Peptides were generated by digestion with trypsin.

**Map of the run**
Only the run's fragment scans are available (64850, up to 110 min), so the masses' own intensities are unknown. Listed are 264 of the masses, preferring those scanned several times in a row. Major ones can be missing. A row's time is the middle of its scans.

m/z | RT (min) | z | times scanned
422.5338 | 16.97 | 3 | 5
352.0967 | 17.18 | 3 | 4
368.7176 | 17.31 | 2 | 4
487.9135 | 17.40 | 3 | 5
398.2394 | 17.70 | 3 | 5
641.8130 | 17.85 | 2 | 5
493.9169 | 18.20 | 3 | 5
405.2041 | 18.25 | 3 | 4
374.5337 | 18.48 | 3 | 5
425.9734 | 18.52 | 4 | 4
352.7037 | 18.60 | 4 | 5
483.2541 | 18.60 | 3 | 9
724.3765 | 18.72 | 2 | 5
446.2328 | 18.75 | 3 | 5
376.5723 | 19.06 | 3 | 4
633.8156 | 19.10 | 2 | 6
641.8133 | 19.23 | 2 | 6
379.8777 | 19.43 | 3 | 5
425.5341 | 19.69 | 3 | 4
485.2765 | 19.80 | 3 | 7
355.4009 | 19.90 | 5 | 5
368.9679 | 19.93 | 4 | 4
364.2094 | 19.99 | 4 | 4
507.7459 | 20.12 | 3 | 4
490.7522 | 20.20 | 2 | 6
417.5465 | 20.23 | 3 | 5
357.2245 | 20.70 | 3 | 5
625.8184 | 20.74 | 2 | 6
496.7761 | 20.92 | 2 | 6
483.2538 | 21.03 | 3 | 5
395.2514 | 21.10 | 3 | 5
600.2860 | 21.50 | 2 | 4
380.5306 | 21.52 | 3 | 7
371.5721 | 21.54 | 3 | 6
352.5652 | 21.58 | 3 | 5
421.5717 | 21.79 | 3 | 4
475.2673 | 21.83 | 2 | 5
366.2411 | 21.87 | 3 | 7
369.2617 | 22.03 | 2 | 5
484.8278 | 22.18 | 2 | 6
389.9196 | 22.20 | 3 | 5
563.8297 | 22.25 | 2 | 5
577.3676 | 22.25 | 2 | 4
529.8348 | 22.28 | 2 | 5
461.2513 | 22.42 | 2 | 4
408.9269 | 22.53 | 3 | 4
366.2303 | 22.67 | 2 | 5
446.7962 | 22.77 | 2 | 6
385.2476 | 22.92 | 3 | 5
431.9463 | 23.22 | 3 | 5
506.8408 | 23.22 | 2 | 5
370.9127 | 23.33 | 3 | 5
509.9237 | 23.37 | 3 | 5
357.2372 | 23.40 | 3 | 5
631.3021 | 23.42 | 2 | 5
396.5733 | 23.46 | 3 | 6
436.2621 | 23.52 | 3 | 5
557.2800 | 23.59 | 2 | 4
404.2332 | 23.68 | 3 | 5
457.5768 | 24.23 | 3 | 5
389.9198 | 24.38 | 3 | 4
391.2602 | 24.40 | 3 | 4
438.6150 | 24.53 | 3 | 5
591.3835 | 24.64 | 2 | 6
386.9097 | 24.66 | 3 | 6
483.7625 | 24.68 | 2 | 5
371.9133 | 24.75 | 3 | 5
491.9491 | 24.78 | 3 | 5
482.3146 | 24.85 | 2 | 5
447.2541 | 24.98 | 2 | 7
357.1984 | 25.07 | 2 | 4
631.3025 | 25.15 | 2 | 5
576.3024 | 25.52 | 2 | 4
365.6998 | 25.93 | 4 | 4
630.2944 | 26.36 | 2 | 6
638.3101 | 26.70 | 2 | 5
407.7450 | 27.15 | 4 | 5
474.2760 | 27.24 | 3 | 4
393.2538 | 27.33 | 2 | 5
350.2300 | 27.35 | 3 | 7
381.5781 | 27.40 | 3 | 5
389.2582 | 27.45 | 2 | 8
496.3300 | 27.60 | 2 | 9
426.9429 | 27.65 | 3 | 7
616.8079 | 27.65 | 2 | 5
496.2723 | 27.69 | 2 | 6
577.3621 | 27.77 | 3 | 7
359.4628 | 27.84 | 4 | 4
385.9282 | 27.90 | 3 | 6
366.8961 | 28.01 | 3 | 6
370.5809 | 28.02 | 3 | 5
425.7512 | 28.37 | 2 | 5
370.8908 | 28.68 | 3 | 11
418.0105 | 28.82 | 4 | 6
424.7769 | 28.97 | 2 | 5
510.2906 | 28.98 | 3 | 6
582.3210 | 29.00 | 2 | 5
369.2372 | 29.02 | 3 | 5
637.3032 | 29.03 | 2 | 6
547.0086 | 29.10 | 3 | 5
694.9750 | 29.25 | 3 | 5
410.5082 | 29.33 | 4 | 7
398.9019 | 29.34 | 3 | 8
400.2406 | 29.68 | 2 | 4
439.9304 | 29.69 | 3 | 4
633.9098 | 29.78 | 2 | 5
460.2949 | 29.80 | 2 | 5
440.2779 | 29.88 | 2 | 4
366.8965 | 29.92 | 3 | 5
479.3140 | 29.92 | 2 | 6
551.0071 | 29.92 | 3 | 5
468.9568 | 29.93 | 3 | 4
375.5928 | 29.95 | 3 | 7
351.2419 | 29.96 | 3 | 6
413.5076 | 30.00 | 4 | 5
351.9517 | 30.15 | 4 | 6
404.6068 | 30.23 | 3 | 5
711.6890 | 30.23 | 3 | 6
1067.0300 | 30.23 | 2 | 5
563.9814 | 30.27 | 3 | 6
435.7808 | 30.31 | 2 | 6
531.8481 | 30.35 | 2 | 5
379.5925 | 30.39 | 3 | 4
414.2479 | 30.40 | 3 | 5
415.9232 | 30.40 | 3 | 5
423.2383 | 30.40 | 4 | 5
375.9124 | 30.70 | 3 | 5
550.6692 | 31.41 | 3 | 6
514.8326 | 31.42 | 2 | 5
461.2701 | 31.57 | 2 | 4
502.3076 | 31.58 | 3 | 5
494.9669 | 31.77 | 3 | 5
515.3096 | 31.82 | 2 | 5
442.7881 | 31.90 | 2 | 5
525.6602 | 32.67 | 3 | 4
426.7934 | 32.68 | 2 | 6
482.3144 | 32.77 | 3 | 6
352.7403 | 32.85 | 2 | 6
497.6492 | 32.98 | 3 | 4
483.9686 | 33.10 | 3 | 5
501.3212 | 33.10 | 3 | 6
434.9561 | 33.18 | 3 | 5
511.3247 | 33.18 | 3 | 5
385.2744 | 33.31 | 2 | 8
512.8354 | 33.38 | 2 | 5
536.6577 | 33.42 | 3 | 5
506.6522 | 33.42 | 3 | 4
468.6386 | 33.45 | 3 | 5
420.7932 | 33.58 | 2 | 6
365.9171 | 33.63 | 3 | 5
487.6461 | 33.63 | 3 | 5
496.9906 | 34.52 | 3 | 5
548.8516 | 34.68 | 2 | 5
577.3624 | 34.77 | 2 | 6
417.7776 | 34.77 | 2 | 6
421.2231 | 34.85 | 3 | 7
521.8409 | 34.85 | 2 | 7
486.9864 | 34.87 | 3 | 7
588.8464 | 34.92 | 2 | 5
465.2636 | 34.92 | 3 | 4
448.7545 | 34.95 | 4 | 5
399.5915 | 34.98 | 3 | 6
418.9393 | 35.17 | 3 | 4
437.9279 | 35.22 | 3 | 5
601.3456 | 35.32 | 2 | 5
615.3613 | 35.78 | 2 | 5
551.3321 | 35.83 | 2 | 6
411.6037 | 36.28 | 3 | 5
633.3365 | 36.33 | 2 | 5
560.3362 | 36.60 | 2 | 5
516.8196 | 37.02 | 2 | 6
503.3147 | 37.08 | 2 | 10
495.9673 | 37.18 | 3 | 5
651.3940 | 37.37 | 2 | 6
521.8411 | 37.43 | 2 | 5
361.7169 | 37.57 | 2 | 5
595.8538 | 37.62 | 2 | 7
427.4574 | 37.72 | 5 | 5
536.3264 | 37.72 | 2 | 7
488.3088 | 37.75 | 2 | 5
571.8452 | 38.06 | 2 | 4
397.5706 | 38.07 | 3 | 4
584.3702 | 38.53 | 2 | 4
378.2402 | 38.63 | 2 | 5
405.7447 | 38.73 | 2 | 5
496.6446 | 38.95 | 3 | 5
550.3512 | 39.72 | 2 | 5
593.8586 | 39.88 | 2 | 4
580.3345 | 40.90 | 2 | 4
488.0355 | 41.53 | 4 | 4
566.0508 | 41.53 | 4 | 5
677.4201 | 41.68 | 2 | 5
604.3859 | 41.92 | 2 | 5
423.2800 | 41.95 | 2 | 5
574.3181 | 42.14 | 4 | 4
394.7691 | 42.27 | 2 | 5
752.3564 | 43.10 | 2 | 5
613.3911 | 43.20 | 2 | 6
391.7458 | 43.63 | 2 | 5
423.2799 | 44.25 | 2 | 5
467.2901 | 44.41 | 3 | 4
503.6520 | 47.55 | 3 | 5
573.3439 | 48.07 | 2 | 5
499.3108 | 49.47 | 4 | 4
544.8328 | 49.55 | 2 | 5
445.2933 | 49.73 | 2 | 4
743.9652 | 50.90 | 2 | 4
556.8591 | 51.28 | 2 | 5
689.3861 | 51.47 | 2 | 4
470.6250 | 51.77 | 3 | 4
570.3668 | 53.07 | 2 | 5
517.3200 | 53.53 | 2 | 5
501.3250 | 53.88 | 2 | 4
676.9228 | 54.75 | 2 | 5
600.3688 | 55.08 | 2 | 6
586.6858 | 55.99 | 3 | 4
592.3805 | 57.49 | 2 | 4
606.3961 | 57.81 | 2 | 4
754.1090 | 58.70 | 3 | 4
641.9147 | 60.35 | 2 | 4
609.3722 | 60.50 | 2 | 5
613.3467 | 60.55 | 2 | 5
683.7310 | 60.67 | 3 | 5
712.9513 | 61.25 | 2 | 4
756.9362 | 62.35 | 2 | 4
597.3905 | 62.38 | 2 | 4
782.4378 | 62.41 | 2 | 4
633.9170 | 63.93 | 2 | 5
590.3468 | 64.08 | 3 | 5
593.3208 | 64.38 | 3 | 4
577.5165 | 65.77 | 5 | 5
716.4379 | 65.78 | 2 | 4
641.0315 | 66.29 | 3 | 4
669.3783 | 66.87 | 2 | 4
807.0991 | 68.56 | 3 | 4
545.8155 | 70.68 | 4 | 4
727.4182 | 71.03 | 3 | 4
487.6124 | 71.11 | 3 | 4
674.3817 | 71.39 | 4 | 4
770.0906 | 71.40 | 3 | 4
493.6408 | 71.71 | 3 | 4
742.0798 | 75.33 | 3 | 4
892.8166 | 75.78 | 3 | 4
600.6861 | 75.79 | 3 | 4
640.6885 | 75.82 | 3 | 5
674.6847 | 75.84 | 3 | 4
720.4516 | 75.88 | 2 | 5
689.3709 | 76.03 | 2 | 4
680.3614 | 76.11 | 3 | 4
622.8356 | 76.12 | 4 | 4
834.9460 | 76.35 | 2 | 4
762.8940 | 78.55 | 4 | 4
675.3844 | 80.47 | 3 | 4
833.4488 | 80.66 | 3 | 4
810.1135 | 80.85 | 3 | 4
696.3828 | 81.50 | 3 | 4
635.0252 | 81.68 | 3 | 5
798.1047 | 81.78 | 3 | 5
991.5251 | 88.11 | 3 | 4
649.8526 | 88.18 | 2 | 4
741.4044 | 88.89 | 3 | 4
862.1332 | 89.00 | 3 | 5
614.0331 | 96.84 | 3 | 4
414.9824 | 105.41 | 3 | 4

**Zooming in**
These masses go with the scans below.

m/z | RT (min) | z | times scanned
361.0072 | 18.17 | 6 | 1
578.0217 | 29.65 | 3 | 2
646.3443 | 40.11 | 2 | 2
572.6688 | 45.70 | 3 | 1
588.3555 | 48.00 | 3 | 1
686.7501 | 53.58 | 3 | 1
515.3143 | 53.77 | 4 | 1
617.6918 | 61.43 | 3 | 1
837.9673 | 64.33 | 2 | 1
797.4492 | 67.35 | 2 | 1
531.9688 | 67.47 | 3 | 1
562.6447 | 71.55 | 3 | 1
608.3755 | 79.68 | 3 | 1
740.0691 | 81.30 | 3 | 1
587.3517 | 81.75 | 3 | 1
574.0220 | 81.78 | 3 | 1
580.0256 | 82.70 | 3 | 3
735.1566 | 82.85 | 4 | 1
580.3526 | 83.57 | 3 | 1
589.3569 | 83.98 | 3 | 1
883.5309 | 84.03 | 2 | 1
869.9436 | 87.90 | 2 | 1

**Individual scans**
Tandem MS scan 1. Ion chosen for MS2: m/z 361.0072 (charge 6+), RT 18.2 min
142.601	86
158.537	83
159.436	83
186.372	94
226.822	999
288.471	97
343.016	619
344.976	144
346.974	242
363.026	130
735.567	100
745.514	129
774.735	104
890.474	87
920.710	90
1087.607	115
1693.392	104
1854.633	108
Sequence: none found

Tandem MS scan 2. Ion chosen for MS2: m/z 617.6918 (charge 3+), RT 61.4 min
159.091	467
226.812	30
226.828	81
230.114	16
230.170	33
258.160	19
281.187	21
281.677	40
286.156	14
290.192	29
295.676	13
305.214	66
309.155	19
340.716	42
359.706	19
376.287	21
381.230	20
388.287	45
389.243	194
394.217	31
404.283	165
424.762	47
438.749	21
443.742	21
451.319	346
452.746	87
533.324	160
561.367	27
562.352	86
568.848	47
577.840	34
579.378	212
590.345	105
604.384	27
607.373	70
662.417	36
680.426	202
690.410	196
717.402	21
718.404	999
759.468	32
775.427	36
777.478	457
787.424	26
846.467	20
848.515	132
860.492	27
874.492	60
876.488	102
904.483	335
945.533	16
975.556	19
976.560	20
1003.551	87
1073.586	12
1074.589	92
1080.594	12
Sequence: [TMTpro]-VEGQWVAPTQK[TMTpro] (confident)
Marked peaks:
159.091	467	immonium W
226.812	30	unassigned
226.828	81	unassigned
230.114	16	int(TQ)
230.170	33	unassigned
258.160	19	int(WV-CO)
281.187	21	unassigned
281.677	40	y2-NH3^2+
286.156	14	int(WV)
290.192	29	y2^2+
295.676	13	unassigned
305.214	66	cleaved tag
309.155	19	unassigned
340.716	42	y3^2+
359.706	19	unassigned
376.287	21	a1
381.230	20	unassigned
388.287	45	unassigned
389.243	194	y4^2+
394.217	31	unassigned
404.283	165	b1
424.762	47	y5^2+
438.749	21	unassigned
443.742	21	unassigned
451.319	346	y1
452.746	87	unassigned
533.324	160	b2
561.367	27	y2-H2O
562.352	86	a3
568.848	47	unassigned
577.840	34	unassigned
579.378	212	y2
590.345	105	b3
604.384	27	unassigned
607.373	70	unassigned
662.417	36	y3-H2O
680.426	202	y3
690.410	196	a4
717.402	21	unassigned
718.404	999	b4
759.468	32	y4-H2O
775.427	36	unassigned
777.478	457	y4
787.424	26	unassigned
846.467	20	unassigned
848.515	132	y5
860.492	27	unassigned
874.492	60	unassigned
876.488	102	a5
904.483	335	b5
945.533	16	unassigned
975.556	19	a6
976.560	20	a6 iso1
1003.551	87	b6
1073.586	12	unassigned
1074.589	92	b7
1080.594	12	unassigned

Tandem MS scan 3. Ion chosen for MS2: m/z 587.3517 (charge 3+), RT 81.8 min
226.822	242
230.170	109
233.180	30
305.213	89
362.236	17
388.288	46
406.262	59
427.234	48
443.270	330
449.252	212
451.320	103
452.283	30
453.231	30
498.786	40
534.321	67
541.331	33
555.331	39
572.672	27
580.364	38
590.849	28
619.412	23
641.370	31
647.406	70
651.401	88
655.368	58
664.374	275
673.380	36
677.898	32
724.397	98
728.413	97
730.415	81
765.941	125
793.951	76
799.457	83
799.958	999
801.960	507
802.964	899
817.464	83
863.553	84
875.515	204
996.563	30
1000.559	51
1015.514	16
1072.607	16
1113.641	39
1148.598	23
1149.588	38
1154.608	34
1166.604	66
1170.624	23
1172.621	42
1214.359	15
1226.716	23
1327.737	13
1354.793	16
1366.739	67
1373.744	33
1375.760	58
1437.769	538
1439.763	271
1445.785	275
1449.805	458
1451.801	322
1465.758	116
Sequence: [TMTpro]-TQLIDVIAEK[TMTpro] with a sodium ion in place of a proton (+21.982 Da); the site is not settled (possible)
Marked peaks:
226.822	242	unassigned
230.170	109	unassigned
233.180	30	unassigned
305.213	89	cleaved tag
362.236	17	unassigned
388.288	46	unassigned
406.262	59	b1
427.234	48	unassigned
443.270	330	unassigned
449.252	212	unassigned
451.320	103	y1
452.283	30	unassigned
453.231	30	unassigned
498.786	40	unassigned
534.321	67	b2
541.331	33	unassigned
555.331	39	unassigned
572.672	27	unassigned
580.364	38	y2
590.849	28	unassigned
619.412	23	a3
641.370	31	unassigned
647.406	70	b3
651.401	88	y3
655.368	58	unassigned
664.374	275	unassigned
673.380	36	unassigned
677.898	32	y9^2+
724.397	98	unassigned
728.413	97	unassigned
730.415	81	unassigned
765.941	125	unassigned
793.951	76	unassigned
799.457	83	unassigned
799.958	999	unassigned
801.960	507	unassigned
802.964	899	unassigned
817.464	83	unassigned
863.553	84	y5
875.515	204	unassigned
996.563	30	b6
1000.559	51	y6
1015.514	16	unassigned
1072.607	16	unassigned
1113.641	39	y7
1148.598	23	unassigned
1149.588	38	unassigned
1154.608	34	unassigned
1166.604	66	unassigned
1170.624	23	unassigned
1172.621	42	unassigned
1214.359	15	unassigned
1226.716	23	unassigned
1327.737	13	unassigned
1354.793	16	y9
1366.739	67	unassigned
1373.744	33	unassigned
1375.760	58	unassigned
1437.769	538	unassigned
1439.763	271	unassigned
1445.785	275	unassigned
1449.805	458	unassigned
1451.801	322	unassigned
1465.758	116	unassigned

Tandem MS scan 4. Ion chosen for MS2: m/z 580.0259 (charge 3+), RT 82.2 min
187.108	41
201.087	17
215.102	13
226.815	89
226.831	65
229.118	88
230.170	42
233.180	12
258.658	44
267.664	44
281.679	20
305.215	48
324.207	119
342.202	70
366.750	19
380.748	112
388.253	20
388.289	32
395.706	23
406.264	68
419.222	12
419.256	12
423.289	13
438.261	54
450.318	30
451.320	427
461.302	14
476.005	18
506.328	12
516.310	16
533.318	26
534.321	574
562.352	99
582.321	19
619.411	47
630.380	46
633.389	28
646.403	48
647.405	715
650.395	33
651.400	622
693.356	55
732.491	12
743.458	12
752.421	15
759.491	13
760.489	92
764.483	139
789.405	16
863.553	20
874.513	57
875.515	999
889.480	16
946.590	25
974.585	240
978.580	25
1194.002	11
Sequence: [TMTpro]-TQLIDVIAEK[TMTpro] (confident)
Marked peaks:
187.108	41	int(DV-CO)
201.087	17	int(AE)
215.102	13	int(DV)
226.815	89	unassigned
226.831	65	unassigned
229.118	88	int(ID)
230.170	42	unassigned
233.180	12	unassigned
258.658	44	unassigned
267.664	44	unassigned
281.679	20	y2-H2O^2+
305.215	48	cleaved tag
324.207	119	unassigned
342.202	70	int(LID)
366.750	19	unassigned
380.748	112	unassigned
388.253	20	unassigned
388.289	32	unassigned
395.706	23	unassigned
406.264	68	b1
419.222	12	unassigned
419.256	12	unassigned
423.289	13	unassigned
438.261	54	unassigned
450.318	30	unassigned
451.320	427	y1
461.302	14	unassigned
476.005	18	unassigned
506.328	12	a2
516.310	16	b2-H2O
533.318	26	unassigned
534.321	574	b2
562.352	99	y2-H2O
582.321	19	unassigned
619.411	47	a3
630.380	46	b3-NH3
633.389	28	y3-H2O
646.403	48	unassigned
647.405	715	b3
650.395	33	unassigned
651.400	622	y3
693.356	55	unassigned
732.491	12	a4
743.458	12	b4-NH3
752.421	15	unassigned
759.491	13	unassigned
760.489	92	b4
764.483	139	y4
789.405	16	unassigned
863.553	20	y5
874.513	57	unassigned
875.515	999	b5
889.480	16	unassigned
946.590	25	a6
974.585	240	b6
978.580	25	y6
1194.002	11	unassigned

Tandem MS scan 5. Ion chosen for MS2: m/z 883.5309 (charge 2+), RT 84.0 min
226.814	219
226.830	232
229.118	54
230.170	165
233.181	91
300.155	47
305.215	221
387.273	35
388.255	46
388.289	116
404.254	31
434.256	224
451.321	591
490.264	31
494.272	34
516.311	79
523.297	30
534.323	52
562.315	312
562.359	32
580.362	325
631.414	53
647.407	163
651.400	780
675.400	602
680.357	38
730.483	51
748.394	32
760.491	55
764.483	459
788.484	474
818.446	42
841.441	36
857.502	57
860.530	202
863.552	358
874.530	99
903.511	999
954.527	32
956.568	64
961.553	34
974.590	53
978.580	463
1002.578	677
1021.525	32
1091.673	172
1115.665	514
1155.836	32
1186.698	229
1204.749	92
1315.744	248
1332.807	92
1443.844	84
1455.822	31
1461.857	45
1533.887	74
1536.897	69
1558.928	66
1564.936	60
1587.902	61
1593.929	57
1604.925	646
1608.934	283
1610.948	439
Against scan 4, the neutral mass is about 27.99 Da heavier. Recurring here: that scan's y1, y3, y4, y5 and y6. Shifted by that mass: scan 4's b1 to 434.256, b2 to 562.315, b3 to 675.400, b4 to 788.484, b5 to 903.511.
Sequence: [TMTpro]-T[Formyl]QLIDVIAEK[TMTpro] (probable)
Marked peaks:
226.814	219	unassigned
226.830	232	unassigned
229.118	54	int(ID)
230.170	165	unassigned
233.181	91	unassigned
300.155	47	unassigned
305.215	221	cleaved tag
387.273	35	unassigned
388.255	46	unassigned
388.289	116	unassigned
404.254	31	unassigned
434.256	224	b1
451.321	591	y1
490.264	31	unassigned
494.272	34	unassigned
516.311	79	unassigned
523.297	30	unassigned
534.323	52	a2
562.315	312	b2
562.359	32	unassigned
580.362	325	y2
631.414	53	unassigned
647.407	163	a3
651.400	780	y3
675.400	602	b3
680.357	38	unassigned
730.483	51	unassigned
748.394	32	unassigned
760.491	55	a4
764.483	459	y4
788.484	474	b4
818.446	42	unassigned
841.441	36	unassigned
857.502	57	unassigned
860.530	202	unassigned
863.552	358	y5
874.530	99	precursor-H2O^2+
903.511	999	b5
954.527	32	unassigned
956.568	64	unassigned
961.553	34	y6-NH3
974.590	53	a6
978.580	463	y6
1002.578	677	b6
1021.525	32	unassigned
1091.673	172	y7
1115.665	514	b7
1155.836	32	unassigned
1186.698	229	b8
1204.749	92	y8
1315.744	248	b9
1332.807	92	y9
1443.844	84	unassigned
1455.822	31	unassigned
1461.857	45	unassigned
1533.887	74	unassigned
1536.897	69	unassigned
1558.928	66	unassigned
1564.936	60	unassigned
1587.902	61	unassigned
1593.929	57	unassigned
1604.925	646	unassigned
1608.934	283	unassigned
1610.948	439	unassigned

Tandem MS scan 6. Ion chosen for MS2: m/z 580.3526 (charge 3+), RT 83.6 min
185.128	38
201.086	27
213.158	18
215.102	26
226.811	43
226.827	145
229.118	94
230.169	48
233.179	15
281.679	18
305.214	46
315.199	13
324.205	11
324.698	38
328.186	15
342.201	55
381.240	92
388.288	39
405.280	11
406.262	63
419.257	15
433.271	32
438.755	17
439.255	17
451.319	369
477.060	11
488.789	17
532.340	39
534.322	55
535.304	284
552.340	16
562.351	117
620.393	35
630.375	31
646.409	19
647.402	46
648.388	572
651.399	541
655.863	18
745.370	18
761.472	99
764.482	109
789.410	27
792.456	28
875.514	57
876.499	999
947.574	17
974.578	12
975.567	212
Against scan 4, this peptide measures about 0.98 Da heavier. Recurring here: that scan's b1, y1, y3 and y4. Moved by the same mass: that scan's b2 to 535.304, b3 to 648.388, b4 to 761.472, b5 to 876.499, b6 to 975.567.
Sequence: [TMTpro]-TQ[Deamidated]LIDVIAEK[TMTpro] (confident)
Marked peaks:
185.128	38	int(IA)
201.086	27	int(AE)
213.158	18	int(VI)
215.102	26	int(DV)
226.811	43	unassigned
226.827	145	unassigned
229.118	94	int(ID)
230.169	48	unassigned
233.179	15	unassigned
281.679	18	y2-H2O^2+
305.214	46	cleaved tag
315.199	13	unassigned
324.205	11	unassigned
324.698	38	unassigned
328.186	15	int(IDV)
342.201	55	int(LID)
381.240	92	unassigned
388.288	39	unassigned
405.280	11	unassigned
406.262	63	b1
419.257	15	unassigned
433.271	32	unassigned
438.755	17	unassigned
439.255	17	unassigned
451.319	369	y1
477.060	11	unassigned
488.789	17	unassigned
532.340	39	unassigned
534.322	55	unassigned
535.304	284	b2
552.340	16	unassigned
562.351	117	y2-H2O
620.393	35	a3
630.375	31	b3-H2O
646.409	19	unassigned
647.402	46	unassigned
648.388	572	b3
651.399	541	y3
655.863	18	unassigned
745.370	18	unassigned
761.472	99	b4
764.482	109	y4
789.410	27	unassigned
792.456	28	unassigned
875.514	57	unassigned
876.499	999	b5
947.574	17	a6
974.578	12	unassigned
975.567	212	b6

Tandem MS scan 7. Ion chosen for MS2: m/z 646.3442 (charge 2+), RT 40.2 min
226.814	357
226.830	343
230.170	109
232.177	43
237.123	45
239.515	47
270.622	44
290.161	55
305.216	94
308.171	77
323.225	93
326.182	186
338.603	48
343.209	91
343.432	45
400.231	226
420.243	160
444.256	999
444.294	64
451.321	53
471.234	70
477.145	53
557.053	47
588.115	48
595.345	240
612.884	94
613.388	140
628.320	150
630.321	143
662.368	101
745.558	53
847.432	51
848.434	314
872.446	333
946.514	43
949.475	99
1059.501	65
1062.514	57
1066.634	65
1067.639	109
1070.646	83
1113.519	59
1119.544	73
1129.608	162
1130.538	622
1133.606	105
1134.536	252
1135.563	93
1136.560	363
Sequence: [TMTpro]-DIEADTPAR (probable)
Marked peaks:
226.814	357	unassigned
226.830	343	unassigned
230.170	109	unassigned
232.177	43	unassigned
237.123	45	unassigned
239.515	47	unassigned
270.622	44	unassigned
290.161	55	unassigned
305.216	94	cleaved tag
308.171	77	unassigned
323.225	93	unassigned
326.182	186	y3-NH3
338.603	48	unassigned
343.209	91	y3
343.432	45	unassigned
400.231	226	unassigned
420.243	160	b1
444.256	999	y4
444.294	64	unassigned
451.321	53	unassigned
471.234	70	unassigned
477.145	53	unassigned
557.053	47	unassigned
588.115	48	unassigned
595.345	240	unassigned
612.884	94	unassigned
613.388	140	unassigned
628.320	150	unassigned
630.321	143	y6
662.368	101	b3
745.558	53	unassigned
847.432	51	unassigned
848.434	314	b5
872.446	333	y8
946.514	43	unassigned
949.475	99	b6
1059.501	65	unassigned
1062.514	57	unassigned
1066.634	65	unassigned
1067.639	109	unassigned
1070.646	83	unassigned
1113.519	59	unassigned
1119.544	73	unassigned
1129.608	162	unassigned
1130.538	622	unassigned
1133.606	105	unassigned
1134.536	252	unassigned
1135.563	93	unassigned
1136.560	363	unassigned

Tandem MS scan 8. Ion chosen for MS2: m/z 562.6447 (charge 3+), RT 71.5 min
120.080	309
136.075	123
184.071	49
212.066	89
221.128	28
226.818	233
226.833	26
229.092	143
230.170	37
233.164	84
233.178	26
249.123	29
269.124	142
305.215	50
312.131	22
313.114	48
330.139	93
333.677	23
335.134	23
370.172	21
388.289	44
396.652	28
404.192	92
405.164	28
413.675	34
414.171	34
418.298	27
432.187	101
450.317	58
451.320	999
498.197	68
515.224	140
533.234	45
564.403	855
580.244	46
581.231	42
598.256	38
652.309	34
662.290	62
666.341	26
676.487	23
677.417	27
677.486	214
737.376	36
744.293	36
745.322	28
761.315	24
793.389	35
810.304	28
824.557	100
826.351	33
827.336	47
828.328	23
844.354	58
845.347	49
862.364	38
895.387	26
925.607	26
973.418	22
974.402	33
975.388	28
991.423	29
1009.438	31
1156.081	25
Sequence: NNTPGNYTFILK[TMTpro] (confident)
Marked peaks:
120.080	309	immonium F
136.075	123	immonium Y
184.071	49	unassigned
212.066	89	b2-NH3
221.128	28	int(TF-CO)
226.818	233	unassigned
226.833	26	unassigned
229.092	143	b2
230.170	37	unassigned
233.164	84	unassigned
233.178	26	unassigned
249.123	29	int(TF)
269.124	142	int(PGN)
305.215	50	cleaved tag
312.131	22	b3-H2O
313.114	48	b3-NH3
330.139	93	b3
333.677	23	unassigned
335.134	23	int(GNY)
370.172	21	int(NTPG)
388.289	44	unassigned
396.652	28	unassigned
404.192	92	unassigned
405.164	28	unassigned
413.675	34	unassigned
414.171	34	unassigned
418.298	27	unassigned
432.187	101	int(PGNY)
450.317	58	unassigned
451.320	999	y1
498.197	68	unassigned
515.224	140	unassigned
533.234	45	int(PGNYT)
564.403	855	y2
580.244	46	b6-H2O
581.231	42	b6-NH3
598.256	38	b6
652.309	34	unassigned
662.290	62	unassigned
666.341	26	unassigned
676.487	23	unassigned
677.417	27	unassigned
677.486	214	y3
737.376	36	unassigned
744.293	36	b7-NH3
745.322	28	unassigned
761.315	24	b7
793.389	35	unassigned
810.304	28	unassigned
824.557	100	y4
826.351	33	unassigned
827.336	47	unassigned
828.328	23	unassigned
844.354	58	b8-H2O
845.347	49	b8-NH3
862.364	38	b8
895.387	26	unassigned
925.607	26	y5
973.418	22	unassigned
974.402	33	unassigned
975.388	28	unassigned
991.423	29	b9-H2O
1009.438	31	b9
1156.081	25	unassigned

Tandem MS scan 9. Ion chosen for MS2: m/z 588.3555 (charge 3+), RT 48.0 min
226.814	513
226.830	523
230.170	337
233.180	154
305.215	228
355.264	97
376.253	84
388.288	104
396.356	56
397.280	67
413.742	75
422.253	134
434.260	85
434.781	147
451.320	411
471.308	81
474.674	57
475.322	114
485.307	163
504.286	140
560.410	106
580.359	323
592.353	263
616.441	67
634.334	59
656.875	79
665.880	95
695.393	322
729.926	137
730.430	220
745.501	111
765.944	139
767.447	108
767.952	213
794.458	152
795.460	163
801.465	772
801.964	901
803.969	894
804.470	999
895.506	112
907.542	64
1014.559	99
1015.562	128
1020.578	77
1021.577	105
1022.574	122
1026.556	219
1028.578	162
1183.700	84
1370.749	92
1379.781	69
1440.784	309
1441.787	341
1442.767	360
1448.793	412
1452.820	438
Sequence: [TMTpro]-K[TMTpro]MTVDEK[TMTpro] (confident)
Marked peaks:
226.814	513	unassigned
226.830	523	unassigned
230.170	337	unassigned
233.180	154	unassigned
305.215	228	cleaved tag
355.264	97	unassigned
376.253	84	unassigned
388.288	104	unassigned
396.356	56	unassigned
397.280	67	unassigned
413.742	75	unassigned
422.253	134	unassigned
434.260	85	unassigned
434.781	147	b2^2+
451.320	411	y1
471.308	81	unassigned
474.674	57	unassigned
475.322	114	unassigned
485.307	163	b3^2+
504.286	140	unassigned
560.410	106	unassigned
580.359	323	y2
592.353	263	b5^2+
616.441	67	unassigned
634.334	59	unassigned
656.875	79	b6^2+
665.880	95	unassigned
695.393	322	y3
729.926	137	unassigned
730.430	220	unassigned
745.501	111	unassigned
765.944	139	unassigned
767.447	108	unassigned
767.952	213	unassigned
794.458	152	y4
795.460	163	unassigned
801.465	772	unassigned
801.964	901	unassigned
803.969	894	unassigned
804.470	999	unassigned
895.506	112	y5
907.542	64	unassigned
1014.559	99	unassigned
1015.562	128	unassigned
1020.578	77	unassigned
1021.577	105	unassigned
1022.574	122	unassigned
1026.556	219	y6
1028.578	162	unassigned
1183.700	84	b5
1370.749	92	unassigned
1379.781	69	unassigned
1440.784	309	unassigned
1441.787	341	unassigned
1442.767	360	unassigned
1448.793	412	unassigned
1452.820	438	unassigned

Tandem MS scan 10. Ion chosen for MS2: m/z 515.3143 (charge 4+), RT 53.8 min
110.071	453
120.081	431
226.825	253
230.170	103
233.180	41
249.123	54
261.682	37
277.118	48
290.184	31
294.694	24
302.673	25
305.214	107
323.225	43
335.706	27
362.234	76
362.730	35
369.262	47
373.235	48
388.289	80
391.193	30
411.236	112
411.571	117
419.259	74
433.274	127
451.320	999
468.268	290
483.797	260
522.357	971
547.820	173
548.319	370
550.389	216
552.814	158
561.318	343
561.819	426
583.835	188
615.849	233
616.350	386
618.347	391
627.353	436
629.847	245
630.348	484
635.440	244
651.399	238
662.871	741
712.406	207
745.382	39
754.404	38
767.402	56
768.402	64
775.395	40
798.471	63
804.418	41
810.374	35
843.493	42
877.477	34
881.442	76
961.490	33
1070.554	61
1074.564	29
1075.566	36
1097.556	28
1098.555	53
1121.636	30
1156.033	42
Sequence: [TMTpro]-K[TMTpro]NDEASAVLAK[TMTpro] (confident)
Marked peaks:
110.071	453	unassigned
120.081	431	unassigned
226.825	253	unassigned
230.170	103	unassigned
233.180	41	unassigned
249.123	54	unassigned
261.682	37	y2^2+
277.118	48	unassigned
290.184	31	unassigned
294.694	24	unassigned
302.673	25	unassigned
305.214	107	cleaved tag
323.225	43	unassigned
335.706	27	unassigned
362.234	76	unassigned
362.730	35	unassigned
369.262	47	b1^2+
373.235	48	unassigned
388.289	80	unassigned
391.193	30	unassigned
411.236	112	unassigned
411.571	117	unassigned
419.259	74	unassigned
433.274	127	unassigned
451.320	999	y1
468.268	290	unassigned
483.797	260	b3^2+
522.357	971	y2
547.820	173	unassigned
548.319	370	b4^2+
550.389	216	unassigned
552.814	158	unassigned
561.318	343	unassigned
561.819	426	unassigned
583.835	188	b5^2+
615.849	233	unassigned
616.350	386	unassigned
618.347	391	b6-H2O^2+
627.353	436	b6^2+
629.847	245	unassigned
630.348	484	unassigned
635.440	244	y3
651.399	238	unassigned
662.871	741	b7^2+
712.406	207	b8^2+
745.382	39	unassigned
754.404	38	unassigned
767.402	56	unassigned
768.402	64	unassigned
775.395	40	unassigned
798.471	63	unassigned
804.418	41	unassigned
810.374	35	unassigned
843.493	42	unassigned
877.477	34	unassigned
881.442	76	unassigned
961.490	33	unassigned
1070.554	61	unassigned
1074.564	29	unassigned
1075.566	36	unassigned
1097.556	28	unassigned
1098.555	53	unassigned
1121.636	30	unassigned
1156.033	42	unassigned

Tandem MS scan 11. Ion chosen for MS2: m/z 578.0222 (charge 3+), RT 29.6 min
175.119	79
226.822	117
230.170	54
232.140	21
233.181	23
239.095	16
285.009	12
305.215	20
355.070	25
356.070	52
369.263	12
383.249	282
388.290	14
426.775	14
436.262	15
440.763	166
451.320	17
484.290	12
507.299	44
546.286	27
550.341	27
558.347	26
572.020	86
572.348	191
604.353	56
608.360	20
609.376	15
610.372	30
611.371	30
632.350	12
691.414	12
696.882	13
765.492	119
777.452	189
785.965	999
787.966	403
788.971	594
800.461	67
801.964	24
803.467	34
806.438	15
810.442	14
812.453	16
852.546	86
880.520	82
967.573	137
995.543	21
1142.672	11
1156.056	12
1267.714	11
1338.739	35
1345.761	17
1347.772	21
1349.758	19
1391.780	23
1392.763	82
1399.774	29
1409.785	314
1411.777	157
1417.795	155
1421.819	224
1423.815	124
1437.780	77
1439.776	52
Sequence: [TMTpro]-K[TMTpro]DDSAK[TMTpro]R (probable)
Marked peaks:
175.119	79	y1
226.822	117	unassigned
230.170	54	unassigned
232.140	21	unassigned
233.181	23	unassigned
239.095	16	unassigned
285.009	12	unassigned
305.215	20	cleaved tag
355.070	25	unassigned
356.070	52	unassigned
369.263	12	b1^2+
383.249	282	y4^2+
388.290	14	unassigned
426.775	14	b2^2+
436.262	15	unassigned
440.763	166	y5^2+
451.320	17	unassigned
484.290	12	b3^2+
507.299	44	unassigned
546.286	27	unassigned
550.341	27	unassigned
558.347	26	unassigned
572.020	86	precursor-H2O^3+
572.348	191	precursor-NH3^3+
604.353	56	unassigned
608.360	20	unassigned
609.376	15	unassigned
610.372	30	unassigned
611.371	30	unassigned
632.350	12	unassigned
691.414	12	unassigned
696.882	13	unassigned
765.492	119	y4
777.452	189	unassigned
785.965	999	unassigned
787.966	403	unassigned
788.971	594	unassigned
800.461	67	unassigned
801.964	24	unassigned
803.467	34	unassigned
806.438	15	unassigned
810.442	14	unassigned
812.453	16	unassigned
852.546	86	b2
880.520	82	y5
967.573	137	b3
995.543	21	y6
1142.672	11	unassigned
1156.056	12	unassigned
1267.714	11	unassigned
1338.739	35	unassigned
1345.761	17	unassigned
1347.772	21	unassigned
1349.758	19	unassigned
1391.780	23	unassigned
1392.763	82	unassigned
1399.774	29	unassigned
1409.785	314	unassigned
1411.777	157	unassigned
1417.795	155	unassigned
1421.819	224	unassigned
1423.815	124	unassigned
1437.780	77	unassigned
1439.776	52	unassigned

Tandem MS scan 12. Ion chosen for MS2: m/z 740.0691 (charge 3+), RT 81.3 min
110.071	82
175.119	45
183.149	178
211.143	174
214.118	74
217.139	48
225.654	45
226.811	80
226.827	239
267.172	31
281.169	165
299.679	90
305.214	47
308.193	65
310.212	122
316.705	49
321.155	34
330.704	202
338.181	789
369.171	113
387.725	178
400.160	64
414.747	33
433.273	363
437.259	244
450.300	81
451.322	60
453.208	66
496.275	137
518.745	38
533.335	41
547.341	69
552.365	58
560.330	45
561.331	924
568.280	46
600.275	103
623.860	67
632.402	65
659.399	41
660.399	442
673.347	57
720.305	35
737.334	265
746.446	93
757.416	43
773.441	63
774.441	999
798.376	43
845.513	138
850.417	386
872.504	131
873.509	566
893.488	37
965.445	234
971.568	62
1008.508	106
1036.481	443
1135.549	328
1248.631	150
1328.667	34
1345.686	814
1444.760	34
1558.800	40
Sequence: [TMTpro]-QQVNVPLVADIHFDYR (confident)
Marked peaks:
110.071	82	immonium H
175.119	45	y1
183.149	178	int(PL-CO)
211.143	174	int(PL)
214.118	74	int(VN)
217.139	48	unassigned
225.654	45	unassigned
226.811	80	unassigned
226.827	239	unassigned
267.172	31	unassigned
281.169	165	unassigned
299.679	90	unassigned
305.214	47	cleaved tag
308.193	65	unassigned
310.212	122	int(VPL)
316.705	49	unassigned
321.155	34	y2-NH3
330.704	202	unassigned
338.181	789	y2
369.171	113	y5^2+
387.725	178	unassigned
400.160	64	int(HFD)
414.747	33	unassigned
433.273	363	b1
437.259	244	unassigned
450.300	81	unassigned
451.322	60	unassigned
453.208	66	y3
496.275	137	int(PLVAD)
518.745	38	y8^2+
533.335	41	a2
547.341	69	unassigned
552.365	58	unassigned
560.330	45	unassigned
561.331	924	b2
568.280	46	y9^2+
600.275	103	y4
623.860	67	unassigned
632.402	65	a3
659.399	41	unassigned
660.399	442	b3
673.347	57	y11^2+
720.305	35	y5-NH3
737.334	265	y5
746.446	93	a4
757.416	43	b4-NH3
773.441	63	unassigned
774.441	999	b4
798.376	43	unassigned
845.513	138	a5
850.417	386	y6
872.504	131	unassigned
873.509	566	b5
893.488	37	unassigned
965.445	234	y7
971.568	62	unassigned
1008.508	106	unassigned
1036.481	443	y8
1135.549	328	y9
1248.631	150	y10
1328.667	34	y11-NH3
1345.686	814	y11
1444.760	34	y12
1558.800	40	y13

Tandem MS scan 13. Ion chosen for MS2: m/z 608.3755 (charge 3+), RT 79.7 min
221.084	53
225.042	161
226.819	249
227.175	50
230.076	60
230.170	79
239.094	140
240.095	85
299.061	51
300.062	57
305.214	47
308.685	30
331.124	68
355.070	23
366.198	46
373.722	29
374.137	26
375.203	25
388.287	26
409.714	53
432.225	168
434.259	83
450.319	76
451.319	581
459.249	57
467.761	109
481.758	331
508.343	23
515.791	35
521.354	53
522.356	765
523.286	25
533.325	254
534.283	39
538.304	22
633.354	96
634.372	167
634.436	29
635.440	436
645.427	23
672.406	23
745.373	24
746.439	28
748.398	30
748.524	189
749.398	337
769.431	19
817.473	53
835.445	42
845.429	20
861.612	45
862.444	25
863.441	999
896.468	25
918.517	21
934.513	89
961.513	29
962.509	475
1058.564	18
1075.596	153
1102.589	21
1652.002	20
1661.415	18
Sequence: [TMTpro]-EVTDNVLLIAK[TMTpro] (confident)
Marked peaks:
221.084	53	unassigned
225.042	161	unassigned
226.819	249	unassigned
227.175	50	int(LL)
230.076	60	int(DN)
230.170	79	unassigned
239.094	140	unassigned
240.095	85	unassigned
299.061	51	unassigned
300.062	57	unassigned
305.214	47	cleaved tag
308.685	30	unassigned
331.124	68	int(TDN)
355.070	23	unassigned
366.198	46	unassigned
373.722	29	unassigned
374.137	26	unassigned
375.203	25	unassigned
388.287	26	unassigned
409.714	53	unassigned
432.225	168	unassigned
434.259	83	b1
450.319	76	unassigned
451.319	581	y1
459.249	57	unassigned
467.761	109	unassigned
481.758	331	unassigned
508.343	23	unassigned
515.791	35	unassigned
521.354	53	unassigned
522.356	765	y2
523.286	25	unassigned
533.325	254	b2
534.283	39	unassigned
538.304	22	unassigned
633.354	96	unassigned
634.372	167	b3
634.436	29	unassigned
635.440	436	y3
645.427	23	unassigned
672.406	23	unassigned
745.373	24	unassigned
746.439	28	unassigned
748.398	30	unassigned
748.524	189	y4
749.398	337	b4
769.431	19	unassigned
817.473	53	unassigned
835.445	42	a5
845.429	20	b5-H2O
861.612	45	y5
862.444	25	unassigned
863.441	999	b5
896.468	25	unassigned
918.517	21	unassigned
934.513	89	a6
961.513	29	unassigned
962.509	475	b6
1058.564	18	b7-NH3
1075.596	153	b7
1102.589	21	unassigned
1652.002	20	unassigned
1661.415	18	unassigned

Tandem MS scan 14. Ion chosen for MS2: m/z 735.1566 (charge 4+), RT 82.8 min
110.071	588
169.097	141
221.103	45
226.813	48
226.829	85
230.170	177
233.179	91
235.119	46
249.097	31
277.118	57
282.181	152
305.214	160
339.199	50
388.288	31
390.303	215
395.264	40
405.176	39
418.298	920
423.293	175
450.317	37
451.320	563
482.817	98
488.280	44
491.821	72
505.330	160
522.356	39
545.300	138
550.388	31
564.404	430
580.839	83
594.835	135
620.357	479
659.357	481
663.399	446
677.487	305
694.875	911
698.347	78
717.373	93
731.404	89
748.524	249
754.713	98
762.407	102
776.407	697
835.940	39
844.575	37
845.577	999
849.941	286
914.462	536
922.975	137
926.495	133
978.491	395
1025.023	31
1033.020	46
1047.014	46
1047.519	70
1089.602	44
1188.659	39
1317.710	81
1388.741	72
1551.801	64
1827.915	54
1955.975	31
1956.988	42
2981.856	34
Sequence: [TMTpro]-TRDAINNVEAYFEQHPALLK[TMTpro] (confident)
Marked peaks:
110.071	588	immonium H
169.097	141	int(PA)
221.103	45	unassigned
226.813	48	unassigned
226.829	85	unassigned
230.170	177	unassigned
233.179	91	unassigned
235.119	46	int(HP)
249.097	31	unassigned
277.118	57	int(FE)
282.181	152	int(PAL)
305.214	160	cleaved tag
339.199	50	b3^2+
388.288	31	unassigned
390.303	215	unassigned
395.264	40	int(PALL)
405.176	39	int(FEQ)
418.298	920	unassigned
423.293	175	y5^2+
450.317	37	unassigned
451.320	563	y1
482.817	98	unassigned
488.280	44	b6^2+
491.821	72	y6^2+
505.330	160	unassigned
522.356	39	unassigned
545.300	138	b7^2+
550.388	31	unassigned
564.404	430	y2
580.839	83	unassigned
594.835	135	b8^2+
620.357	479	unassigned
659.357	481	b9^2+
663.399	446	unassigned
677.487	305	y3
694.875	911	b10^2+
698.347	78	b15^3+
717.373	93	unassigned
731.404	89	b4-NH3
748.524	249	y4
754.713	98	unassigned
762.407	102	unassigned
776.407	697	b11^2+
835.940	39	unassigned
844.575	37	unassigned
845.577	999	y5
849.941	286	b12^2+
914.462	536	b13^2+
922.975	137	unassigned
926.495	133	unassigned
978.491	395	b14^2+
1025.023	31	unassigned
1033.020	46	unassigned
1047.014	46	b15^2+
1047.519	70	b15^2+ iso1
1089.602	44	b7
1188.659	39	b8
1317.710	81	b9
1388.741	72	b10
1551.801	64	b11
1827.915	54	b13
1955.975	31	b14
1956.988	42	b14 iso1
2981.856	34	unassigned

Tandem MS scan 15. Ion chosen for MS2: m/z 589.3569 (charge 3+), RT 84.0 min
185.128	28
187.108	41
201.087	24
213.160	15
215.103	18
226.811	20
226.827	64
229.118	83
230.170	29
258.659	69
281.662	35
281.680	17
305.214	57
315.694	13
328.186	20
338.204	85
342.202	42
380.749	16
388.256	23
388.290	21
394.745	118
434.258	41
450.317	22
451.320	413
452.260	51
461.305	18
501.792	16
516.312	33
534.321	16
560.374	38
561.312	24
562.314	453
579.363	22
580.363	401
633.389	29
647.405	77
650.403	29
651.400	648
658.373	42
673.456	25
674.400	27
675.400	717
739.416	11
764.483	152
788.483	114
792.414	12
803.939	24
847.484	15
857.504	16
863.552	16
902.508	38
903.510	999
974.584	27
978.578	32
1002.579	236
The same neutral mass as scan 5, at another charge and at about the same time. Shared peaks include that scan's b5, b6, y1, y2, y3, y4, y5 and y6.
Sequence: [TMTpro]-T[Formyl]QLIDVIAEK[TMTpro] (probable)
Marked peaks:
185.128	28	int(IA)
187.108	41	int(DV-CO)
201.087	24	int(AE)
213.160	15	int(VI)
215.103	18	int(DV)
226.811	20	unassigned
226.827	64	unassigned
229.118	83	int(ID)
230.170	29	unassigned
258.659	69	unassigned
281.662	35	unassigned
281.680	17	y2-H2O^2+
305.214	57	cleaved tag
315.694	13	unassigned
328.186	20	int(IDV)
338.204	85	unassigned
342.202	42	int(LID)
380.749	16	unassigned
388.256	23	unassigned
388.290	21	unassigned
394.745	118	unassigned
434.258	41	b1
450.317	22	unassigned
451.320	413	y1
452.260	51	unassigned
461.305	18	unassigned
501.792	16	unassigned
516.312	33	unassigned
534.321	16	a2
560.374	38	unassigned
561.312	24	unassigned
562.314	453	b2
579.363	22	unassigned
580.363	401	y2
633.389	29	y3-H2O
647.405	77	a3
650.403	29	unassigned
651.400	648	y3
658.373	42	b3-NH3
673.456	25	unassigned
674.400	27	unassigned
675.400	717	b3
739.416	11	unassigned
764.483	152	y4
788.483	114	b4
792.414	12	unassigned
803.939	24	unassigned
847.484	15	unassigned
857.504	16	unassigned
863.552	16	y5
902.508	38	unassigned
903.510	999	b5
974.584	27	a6
978.578	32	y6
1002.579	236	b6

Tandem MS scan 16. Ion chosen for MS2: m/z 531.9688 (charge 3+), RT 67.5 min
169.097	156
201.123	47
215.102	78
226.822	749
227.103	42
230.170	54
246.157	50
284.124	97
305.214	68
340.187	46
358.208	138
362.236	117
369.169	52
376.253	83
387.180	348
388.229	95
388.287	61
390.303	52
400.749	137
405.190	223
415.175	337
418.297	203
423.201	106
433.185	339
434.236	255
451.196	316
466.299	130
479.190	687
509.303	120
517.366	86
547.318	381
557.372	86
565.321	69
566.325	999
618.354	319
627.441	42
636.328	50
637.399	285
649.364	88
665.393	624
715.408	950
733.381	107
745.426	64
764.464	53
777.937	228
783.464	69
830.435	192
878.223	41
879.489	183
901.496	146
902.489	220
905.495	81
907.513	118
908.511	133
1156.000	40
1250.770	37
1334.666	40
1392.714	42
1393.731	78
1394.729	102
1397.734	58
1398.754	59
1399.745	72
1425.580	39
Sequence: [TMTpro]-GFGVVDPAISTAR (confident)
Marked peaks:
169.097	156	unassigned
201.123	47	unassigned
215.102	78	unassigned
226.822	749	unassigned
227.103	42	unassigned
230.170	54	unassigned
246.157	50	y2
284.124	97	int(DPA)
305.214	68	cleaved tag
340.187	46	unassigned
358.208	138	y7^2+
362.236	117	b1
369.169	52	unassigned
376.253	83	unassigned
387.180	348	unassigned
388.229	95	unassigned
388.287	61	unassigned
390.303	52	unassigned
400.749	137	unassigned
405.190	223	unassigned
415.175	337	unassigned
418.297	203	unassigned
423.201	106	unassigned
433.185	339	unassigned
434.236	255	y4
451.196	316	unassigned
466.299	130	unassigned
479.190	687	unassigned
509.303	120	b2
517.366	86	unassigned
547.318	381	y5
557.372	86	unassigned
565.321	69	unassigned
566.325	999	b3
618.354	319	y6
627.441	42	unassigned
636.328	50	unassigned
637.399	285	a4
649.364	88	unassigned
665.393	624	b4
715.408	950	y7
733.381	107	unassigned
745.426	64	unassigned
764.464	53	b5
777.937	228	unassigned
783.464	69	unassigned
830.435	192	y8
878.223	41	unassigned
879.489	183	b6
901.496	146	unassigned
902.489	220	unassigned
905.495	81	unassigned
907.513	118	unassigned
908.511	133	unassigned
1156.000	40	unassigned
1250.770	37	unassigned
1334.666	40	unassigned
1392.714	42	unassigned
1393.731	78	unassigned
1394.729	102	unassigned
1397.734	58	unassigned
1398.754	59	unassigned
1399.745	72	unassigned
1425.580	39	unassigned

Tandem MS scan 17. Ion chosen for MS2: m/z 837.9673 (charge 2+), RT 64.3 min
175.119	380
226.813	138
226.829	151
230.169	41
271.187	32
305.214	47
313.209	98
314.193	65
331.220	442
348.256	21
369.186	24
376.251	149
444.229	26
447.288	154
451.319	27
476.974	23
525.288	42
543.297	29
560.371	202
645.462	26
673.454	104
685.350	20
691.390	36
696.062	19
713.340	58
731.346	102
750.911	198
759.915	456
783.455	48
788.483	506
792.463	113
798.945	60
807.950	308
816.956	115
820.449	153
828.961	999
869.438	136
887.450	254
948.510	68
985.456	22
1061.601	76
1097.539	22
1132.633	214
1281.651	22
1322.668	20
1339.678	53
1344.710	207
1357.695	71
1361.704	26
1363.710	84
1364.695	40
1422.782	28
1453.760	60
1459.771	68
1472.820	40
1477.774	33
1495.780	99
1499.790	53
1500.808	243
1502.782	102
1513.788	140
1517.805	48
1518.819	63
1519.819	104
Sequence: [TMTpro]-AALIDC[Carbamidomethyl]LAPDRR (confident)
Marked peaks:
175.119	380	y1
226.813	138	unassigned
226.829	151	unassigned
230.169	41	unassigned
271.187	32	unassigned
305.214	47	cleaved tag
313.209	98	y2-H2O
314.193	65	y2-NH3
331.220	442	y2
348.256	21	a1
369.186	24	int(PDR)
376.251	149	b1
444.229	26	y7^2+
447.288	154	b2
451.319	27	unassigned
476.974	23	unassigned
525.288	42	y4-H2O
543.297	29	y4
560.371	202	b3
645.462	26	a4
673.454	104	b4
685.350	20	unassigned
691.390	36	unassigned
696.062	19	unassigned
713.340	58	unassigned
731.346	102	unassigned
750.911	198	b11^2+
759.915	456	unassigned
783.455	48	unassigned
788.483	506	b5
792.463	113	unassigned
798.945	60	unassigned
807.950	308	unassigned
816.956	115	unassigned
820.449	153	unassigned
828.961	999	precursor-H2O^2+
869.438	136	y7-H2O
887.450	254	y7
948.510	68	b6
985.456	22	y8-NH3
1061.601	76	b7
1097.539	22	unassigned
1132.633	214	b8
1281.651	22	unassigned
1322.668	20	unassigned
1339.678	53	unassigned
1344.710	207	b10
1357.695	71	unassigned
1361.704	26	unassigned
1363.710	84	unassigned
1364.695	40	unassigned
1422.782	28	unassigned
1453.760	60	unassigned
1459.771	68	unassigned
1472.820	40	a11
1477.774	33	unassigned
1495.780	99	unassigned
1499.790	53	unassigned
1500.808	243	b11
1502.782	102	unassigned
1513.788	140	unassigned
1517.805	48	unassigned
1518.819	63	unassigned
1519.819	104	unassigned

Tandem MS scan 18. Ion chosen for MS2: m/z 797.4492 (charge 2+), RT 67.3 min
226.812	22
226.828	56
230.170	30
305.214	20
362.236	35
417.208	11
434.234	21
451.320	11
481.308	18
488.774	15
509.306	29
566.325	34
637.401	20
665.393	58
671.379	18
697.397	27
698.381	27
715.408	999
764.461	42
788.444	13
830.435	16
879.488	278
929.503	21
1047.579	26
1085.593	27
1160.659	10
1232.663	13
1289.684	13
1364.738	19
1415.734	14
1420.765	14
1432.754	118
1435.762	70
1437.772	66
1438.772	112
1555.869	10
Same neutral mass as scan 16, at another charge and at about the same time. Recurring here: that scan's b2, b3, b4, b5, b6, y4, y7 and y8.
Sequence: [TMTpro]-GFGVVDPAISTAR (confident)
Marked peaks:
226.812	22	unassigned
226.828	56	unassigned
230.170	30	unassigned
305.214	20	cleaved tag
362.236	35	b1
417.208	11	y4-NH3
434.234	21	y4
451.320	11	unassigned
481.308	18	a2
488.774	15	unassigned
509.306	29	b2
566.325	34	b3
637.401	20	a4
665.393	58	b4
671.379	18	unassigned
697.397	27	y7-H2O
698.381	27	y7-NH3
715.408	999	y7
764.461	42	b5
788.444	13	precursor-H2O^2+
830.435	16	y8
879.488	278	b6
929.503	21	y9
1047.579	26	b8
1085.593	27	y11
1160.659	10	b9
1232.663	13	y12
1289.684	13	unassigned
1364.738	19	unassigned
1415.734	14	unassigned
1420.765	14	unassigned
1432.754	118	unassigned
1435.762	70	unassigned
1437.772	66	unassigned
1438.772	112	unassigned
1555.869	10	unassigned

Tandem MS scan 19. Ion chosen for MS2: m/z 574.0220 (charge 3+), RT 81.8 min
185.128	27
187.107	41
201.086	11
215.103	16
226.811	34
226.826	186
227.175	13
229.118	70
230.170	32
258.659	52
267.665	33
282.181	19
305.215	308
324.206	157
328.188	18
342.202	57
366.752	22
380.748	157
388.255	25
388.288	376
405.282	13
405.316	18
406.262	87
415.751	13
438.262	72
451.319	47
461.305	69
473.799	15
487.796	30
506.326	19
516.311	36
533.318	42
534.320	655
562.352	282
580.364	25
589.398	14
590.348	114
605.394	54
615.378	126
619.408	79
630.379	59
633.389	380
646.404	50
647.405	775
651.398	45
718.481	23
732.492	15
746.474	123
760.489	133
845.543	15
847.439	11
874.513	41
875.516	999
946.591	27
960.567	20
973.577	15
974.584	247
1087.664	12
Compared with scan 4, the neutral mass is about 18.01 Da lighter. Recurring here: scan 4's b1, b2, b3, b4, b5, b6 and y1. Moved by the same mass: that scan's y3 to 633.389, y4 to 746.474, y5 to 845.543, y6 to 960.567.
Sequence: [TMTpro]-TQLIDVIAE[Dehydrated]K[TMTpro] (probable)
Marked peaks:
185.128	27	int(IA)
187.107	41	int(DV-CO)
201.086	11	unassigned
215.103	16	int(DV)
226.811	34	unassigned
226.826	186	unassigned
227.175	13	int(LI)
229.118	70	int(ID)
230.170	32	unassigned
258.659	52	unassigned
267.665	33	unassigned
282.181	19	unassigned
305.215	308	cleaved tag
324.206	157	unassigned
328.188	18	int(IDV)
342.202	57	int(LID)
366.752	22	unassigned
380.748	157	unassigned
388.255	25	unassigned
388.288	376	unassigned
405.282	13	unassigned
405.316	18	unassigned
406.262	87	b1
415.751	13	unassigned
438.262	72	unassigned
451.319	47	y1
461.305	69	unassigned
473.799	15	unassigned
487.796	30	unassigned
506.326	19	a2
516.311	36	b2-H2O
533.318	42	unassigned
534.320	655	b2
562.352	282	y2
580.364	25	unassigned
589.398	14	unassigned
590.348	114	unassigned
605.394	54	unassigned
615.378	126	y3-H2O
619.408	79	a3
630.379	59	b3-NH3
633.389	380	y3
646.404	50	unassigned
647.405	775	b3
651.398	45	unassigned
718.481	23	unassigned
732.492	15	a4
746.474	123	y4
760.489	133	b4
845.543	15	y5
847.439	11	unassigned
874.513	41	unassigned
875.516	999	b5
946.591	27	a6
960.567	20	y6
973.577	15	unassigned
974.584	247	b6
1087.664	12	b7

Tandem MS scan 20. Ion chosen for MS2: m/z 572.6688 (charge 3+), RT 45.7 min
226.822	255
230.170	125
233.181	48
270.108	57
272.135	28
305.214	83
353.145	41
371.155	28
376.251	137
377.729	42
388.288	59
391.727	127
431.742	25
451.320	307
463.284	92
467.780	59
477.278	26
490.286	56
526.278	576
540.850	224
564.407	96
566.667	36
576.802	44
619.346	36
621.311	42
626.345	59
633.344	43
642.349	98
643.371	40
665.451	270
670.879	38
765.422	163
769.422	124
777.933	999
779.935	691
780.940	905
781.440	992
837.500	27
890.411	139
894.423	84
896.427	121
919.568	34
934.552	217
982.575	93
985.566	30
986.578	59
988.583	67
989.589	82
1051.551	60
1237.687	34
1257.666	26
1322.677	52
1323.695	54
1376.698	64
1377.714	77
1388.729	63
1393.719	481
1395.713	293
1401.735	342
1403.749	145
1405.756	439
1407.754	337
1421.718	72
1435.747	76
Sequence: [TMTpro]-ASYRPGDTIK[TMTpro] (confident)
Marked peaks:
226.822	255	unassigned
230.170	125	unassigned
233.181	48	unassigned
270.108	57	int(PGD)
272.135	28	unassigned
305.214	83	cleaved tag
353.145	41	unassigned
371.155	28	int(PGDT)
376.251	137	b1
377.729	42	unassigned
388.288	59	unassigned
391.727	127	b4^2+
431.742	25	b5-NH3^2+
451.320	307	y1
463.284	92	b2
467.780	59	y6^2+
477.278	26	unassigned
490.286	56	unassigned
526.278	576	b7^2+
540.850	224	unassigned
564.407	96	y2
566.667	36	precursor-H2O^3+
576.802	44	b8^2+
619.346	36	unassigned
621.311	42	unassigned
626.345	59	b3
633.344	43	b9^2+
642.349	98	unassigned
643.371	40	unassigned
665.451	270	y3
670.879	38	y9^2+
765.422	163	b4-NH3
769.422	124	unassigned
777.933	999	unassigned
779.935	691	unassigned
780.940	905	unassigned
781.440	992	unassigned
837.500	27	y5
890.411	139	unassigned
894.423	84	unassigned
896.427	121	unassigned
919.568	34	unassigned
934.552	217	y6
982.575	93	unassigned
985.566	30	unassigned
986.578	59	unassigned
988.583	67	unassigned
989.589	82	unassigned
1051.551	60	b7
1237.687	34	unassigned
1257.666	26	unassigned
1322.677	52	unassigned
1323.695	54	unassigned
1376.698	64	unassigned
1377.714	77	unassigned
1388.729	63	unassigned
1393.719	481	unassigned
1395.713	293	unassigned
1401.735	342	unassigned
1403.749	145	unassigned
1405.756	439	unassigned
1407.754	337	unassigned
1421.718	72	unassigned
1435.747	76	unassigned

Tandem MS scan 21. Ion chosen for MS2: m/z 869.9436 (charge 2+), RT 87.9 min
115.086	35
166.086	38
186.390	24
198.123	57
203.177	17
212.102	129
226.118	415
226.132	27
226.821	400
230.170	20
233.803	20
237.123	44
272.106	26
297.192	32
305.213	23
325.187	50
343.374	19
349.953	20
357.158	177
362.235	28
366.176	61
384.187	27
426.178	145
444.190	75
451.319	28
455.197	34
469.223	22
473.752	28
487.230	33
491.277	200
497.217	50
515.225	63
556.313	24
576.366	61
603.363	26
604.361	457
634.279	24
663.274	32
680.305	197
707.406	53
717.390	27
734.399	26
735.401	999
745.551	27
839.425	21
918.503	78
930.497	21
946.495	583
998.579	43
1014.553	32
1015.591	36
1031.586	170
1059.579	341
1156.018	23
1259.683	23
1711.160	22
Sequence: [TMTpro]-GEIMPNIPQMSAF (confident)
Marked peaks:
115.086	35	unassigned
166.086	38	y1
186.390	24	unassigned
198.123	57	int(PQ-CO)
203.177	17	unassigned
212.102	129	int(PN)
226.118	415	int(PQ)
226.132	27	unassigned
226.821	400	unassigned
230.170	20	unassigned
233.803	20	unassigned
237.123	44	y2
272.106	26	unassigned
297.192	32	unassigned
305.213	23	cleaved tag
325.187	50	int(PNI)
343.374	19	unassigned
349.953	20	unassigned
357.158	177	int(PQM)
362.235	28	b1
366.176	61	unassigned
384.187	27	unassigned
426.178	145	unassigned
444.190	75	int(PQMS)
451.319	28	unassigned
455.197	34	y4
469.223	22	unassigned
473.752	28	unassigned
487.230	33	unassigned
491.277	200	b2
497.217	50	unassigned
515.225	63	int(PQMSA)
556.313	24	unassigned
576.366	61	a3
603.363	26	unassigned
604.361	457	b3
634.279	24	unassigned
663.274	32	y6-NH3
680.305	197	y6
707.406	53	a4
717.390	27	b4-H2O
734.399	26	unassigned
735.401	999	b4
745.551	27	unassigned
839.425	21	unassigned
918.503	78	a6
930.497	21	unassigned
946.495	583	b6
998.579	43	unassigned
1014.553	32	unassigned
1015.591	36	unassigned
1031.586	170	a7
1059.579	341	b7
1156.018	23	unassigned
1259.683	23	unassigned
1711.160	22	unassigned

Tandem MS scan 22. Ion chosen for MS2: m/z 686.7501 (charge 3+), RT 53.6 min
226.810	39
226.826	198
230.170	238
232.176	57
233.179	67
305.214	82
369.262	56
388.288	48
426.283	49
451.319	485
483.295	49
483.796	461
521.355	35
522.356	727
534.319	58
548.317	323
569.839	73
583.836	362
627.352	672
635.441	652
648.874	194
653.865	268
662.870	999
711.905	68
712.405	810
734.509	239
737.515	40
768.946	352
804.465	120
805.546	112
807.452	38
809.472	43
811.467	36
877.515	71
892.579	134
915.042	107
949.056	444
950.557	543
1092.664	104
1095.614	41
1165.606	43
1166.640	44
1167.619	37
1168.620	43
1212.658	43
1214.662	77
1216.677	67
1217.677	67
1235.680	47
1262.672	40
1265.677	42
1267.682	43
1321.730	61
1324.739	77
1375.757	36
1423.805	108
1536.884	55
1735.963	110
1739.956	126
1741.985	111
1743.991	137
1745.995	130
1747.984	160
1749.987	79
Same neutral mass as scan 10, at another charge and at about the same time. The peaks in common include that scan's b4^2+, b5^2+, b6^2+, b7^2+, b8^2+, y1, y2 and y3.
Sequence: [TMTpro]-K[TMTpro]NDEASAVLAK[TMTpro] (confident)
Marked peaks:
226.810	39	unassigned
226.826	198	unassigned
230.170	238	unassigned
232.176	57	unassigned
233.179	67	unassigned
305.214	82	cleaved tag
369.262	56	b1^2+
388.288	48	unassigned
426.283	49	b2^2+
451.319	485	y1
483.295	49	unassigned
483.796	461	b3^2+
521.355	35	unassigned
522.356	727	y2
534.319	58	unassigned
548.317	323	b4^2+
569.839	73	unassigned
583.836	362	b5^2+
627.352	672	b6^2+
635.441	652	y3
648.874	194	unassigned
653.865	268	b7-H2O^2+
662.870	999	b7^2+
711.905	68	unassigned
712.405	810	b8^2+
734.509	239	y4
737.515	40	b1
768.946	352	b9^2+
804.465	120	b10^2+
805.546	112	y5
807.452	38	unassigned
809.472	43	unassigned
811.467	36	unassigned
877.515	71	unassigned
892.579	134	y6
915.042	107	unassigned
949.056	444	unassigned
950.557	543	unassigned
1092.664	104	y8
1095.614	41	unassigned
1165.606	43	unassigned
1166.640	44	unassigned
1167.619	37	unassigned
1168.620	43	unassigned
1212.658	43	unassigned
1214.662	77	unassigned
1216.677	67	unassigned
1217.677	67	unassigned
1235.680	47	b6-H2O
1262.672	40	unassigned
1265.677	42	unassigned
1267.682	43	unassigned
1321.730	61	y10
1324.739	77	b7
1375.757	36	unassigned
1423.805	108	b8
1536.884	55	b9
1735.963	110	unassigned
1739.956	126	unassigned
1741.985	111	unassigned
1743.991	137	unassigned
1745.995	130	unassigned
1747.984	160	unassigned
1749.987	79	unassigned

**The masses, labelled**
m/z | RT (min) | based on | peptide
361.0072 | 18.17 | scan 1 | no label
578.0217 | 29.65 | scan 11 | [TMTpro]-K[TMTpro]DDSAK[TMTpro]R
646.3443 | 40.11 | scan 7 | [TMTpro]-DIEADTPAR
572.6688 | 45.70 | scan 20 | [TMTpro]-ASYRPGDTIK[TMTpro]
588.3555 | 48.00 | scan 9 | [TMTpro]-K[TMTpro]MTVDEK[TMTpro]
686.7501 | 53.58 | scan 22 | [TMTpro]-K[TMTpro]NDEASAVLAK[TMTpro]
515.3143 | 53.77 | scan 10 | [TMTpro]-K[TMTpro]NDEASAVLAK[TMTpro]
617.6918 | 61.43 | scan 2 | [TMTpro]-VEGQWVAPTQK[TMTpro]
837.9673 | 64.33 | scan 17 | [TMTpro]-AALIDC[Carbamidomethyl]LAPDRR
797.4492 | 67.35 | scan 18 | [TMTpro]-GFGVVDPAISTAR
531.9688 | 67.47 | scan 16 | [TMTpro]-GFGVVDPAISTAR
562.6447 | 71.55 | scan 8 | NNTPGNYTFILK[TMTpro]
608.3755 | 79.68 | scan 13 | [TMTpro]-EVTDNVLLIAK[TMTpro]
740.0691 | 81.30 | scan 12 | [TMTpro]-QQVNVPLVADIHFDYR
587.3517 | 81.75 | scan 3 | [TMTpro]-TQLIDVIAEK[TMTpro] with a sodium ion in place of a proton (+21.982 Da); the site is not settled (only a guess)
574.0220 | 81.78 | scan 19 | [TMTpro]-TQLIDVIAE[Dehydrated]K[TMTpro]
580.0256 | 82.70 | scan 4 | [TMTpro]-TQLIDVIAEK[TMTpro]
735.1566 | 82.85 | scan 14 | [TMTpro]-TRDAINNVEAYFEQHPALLK[TMTpro]
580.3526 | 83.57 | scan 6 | [TMTpro]-TQ[Deamidated]LIDVIAEK[TMTpro]
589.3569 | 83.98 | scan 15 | [TMTpro]-T[Formyl]QLIDVIAEK[TMTpro]
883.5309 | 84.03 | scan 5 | [TMTpro]-T[Formyl]QLIDVIAEK[TMTpro]
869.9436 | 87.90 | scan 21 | [TMTpro]-GEIMPNIPQMSAF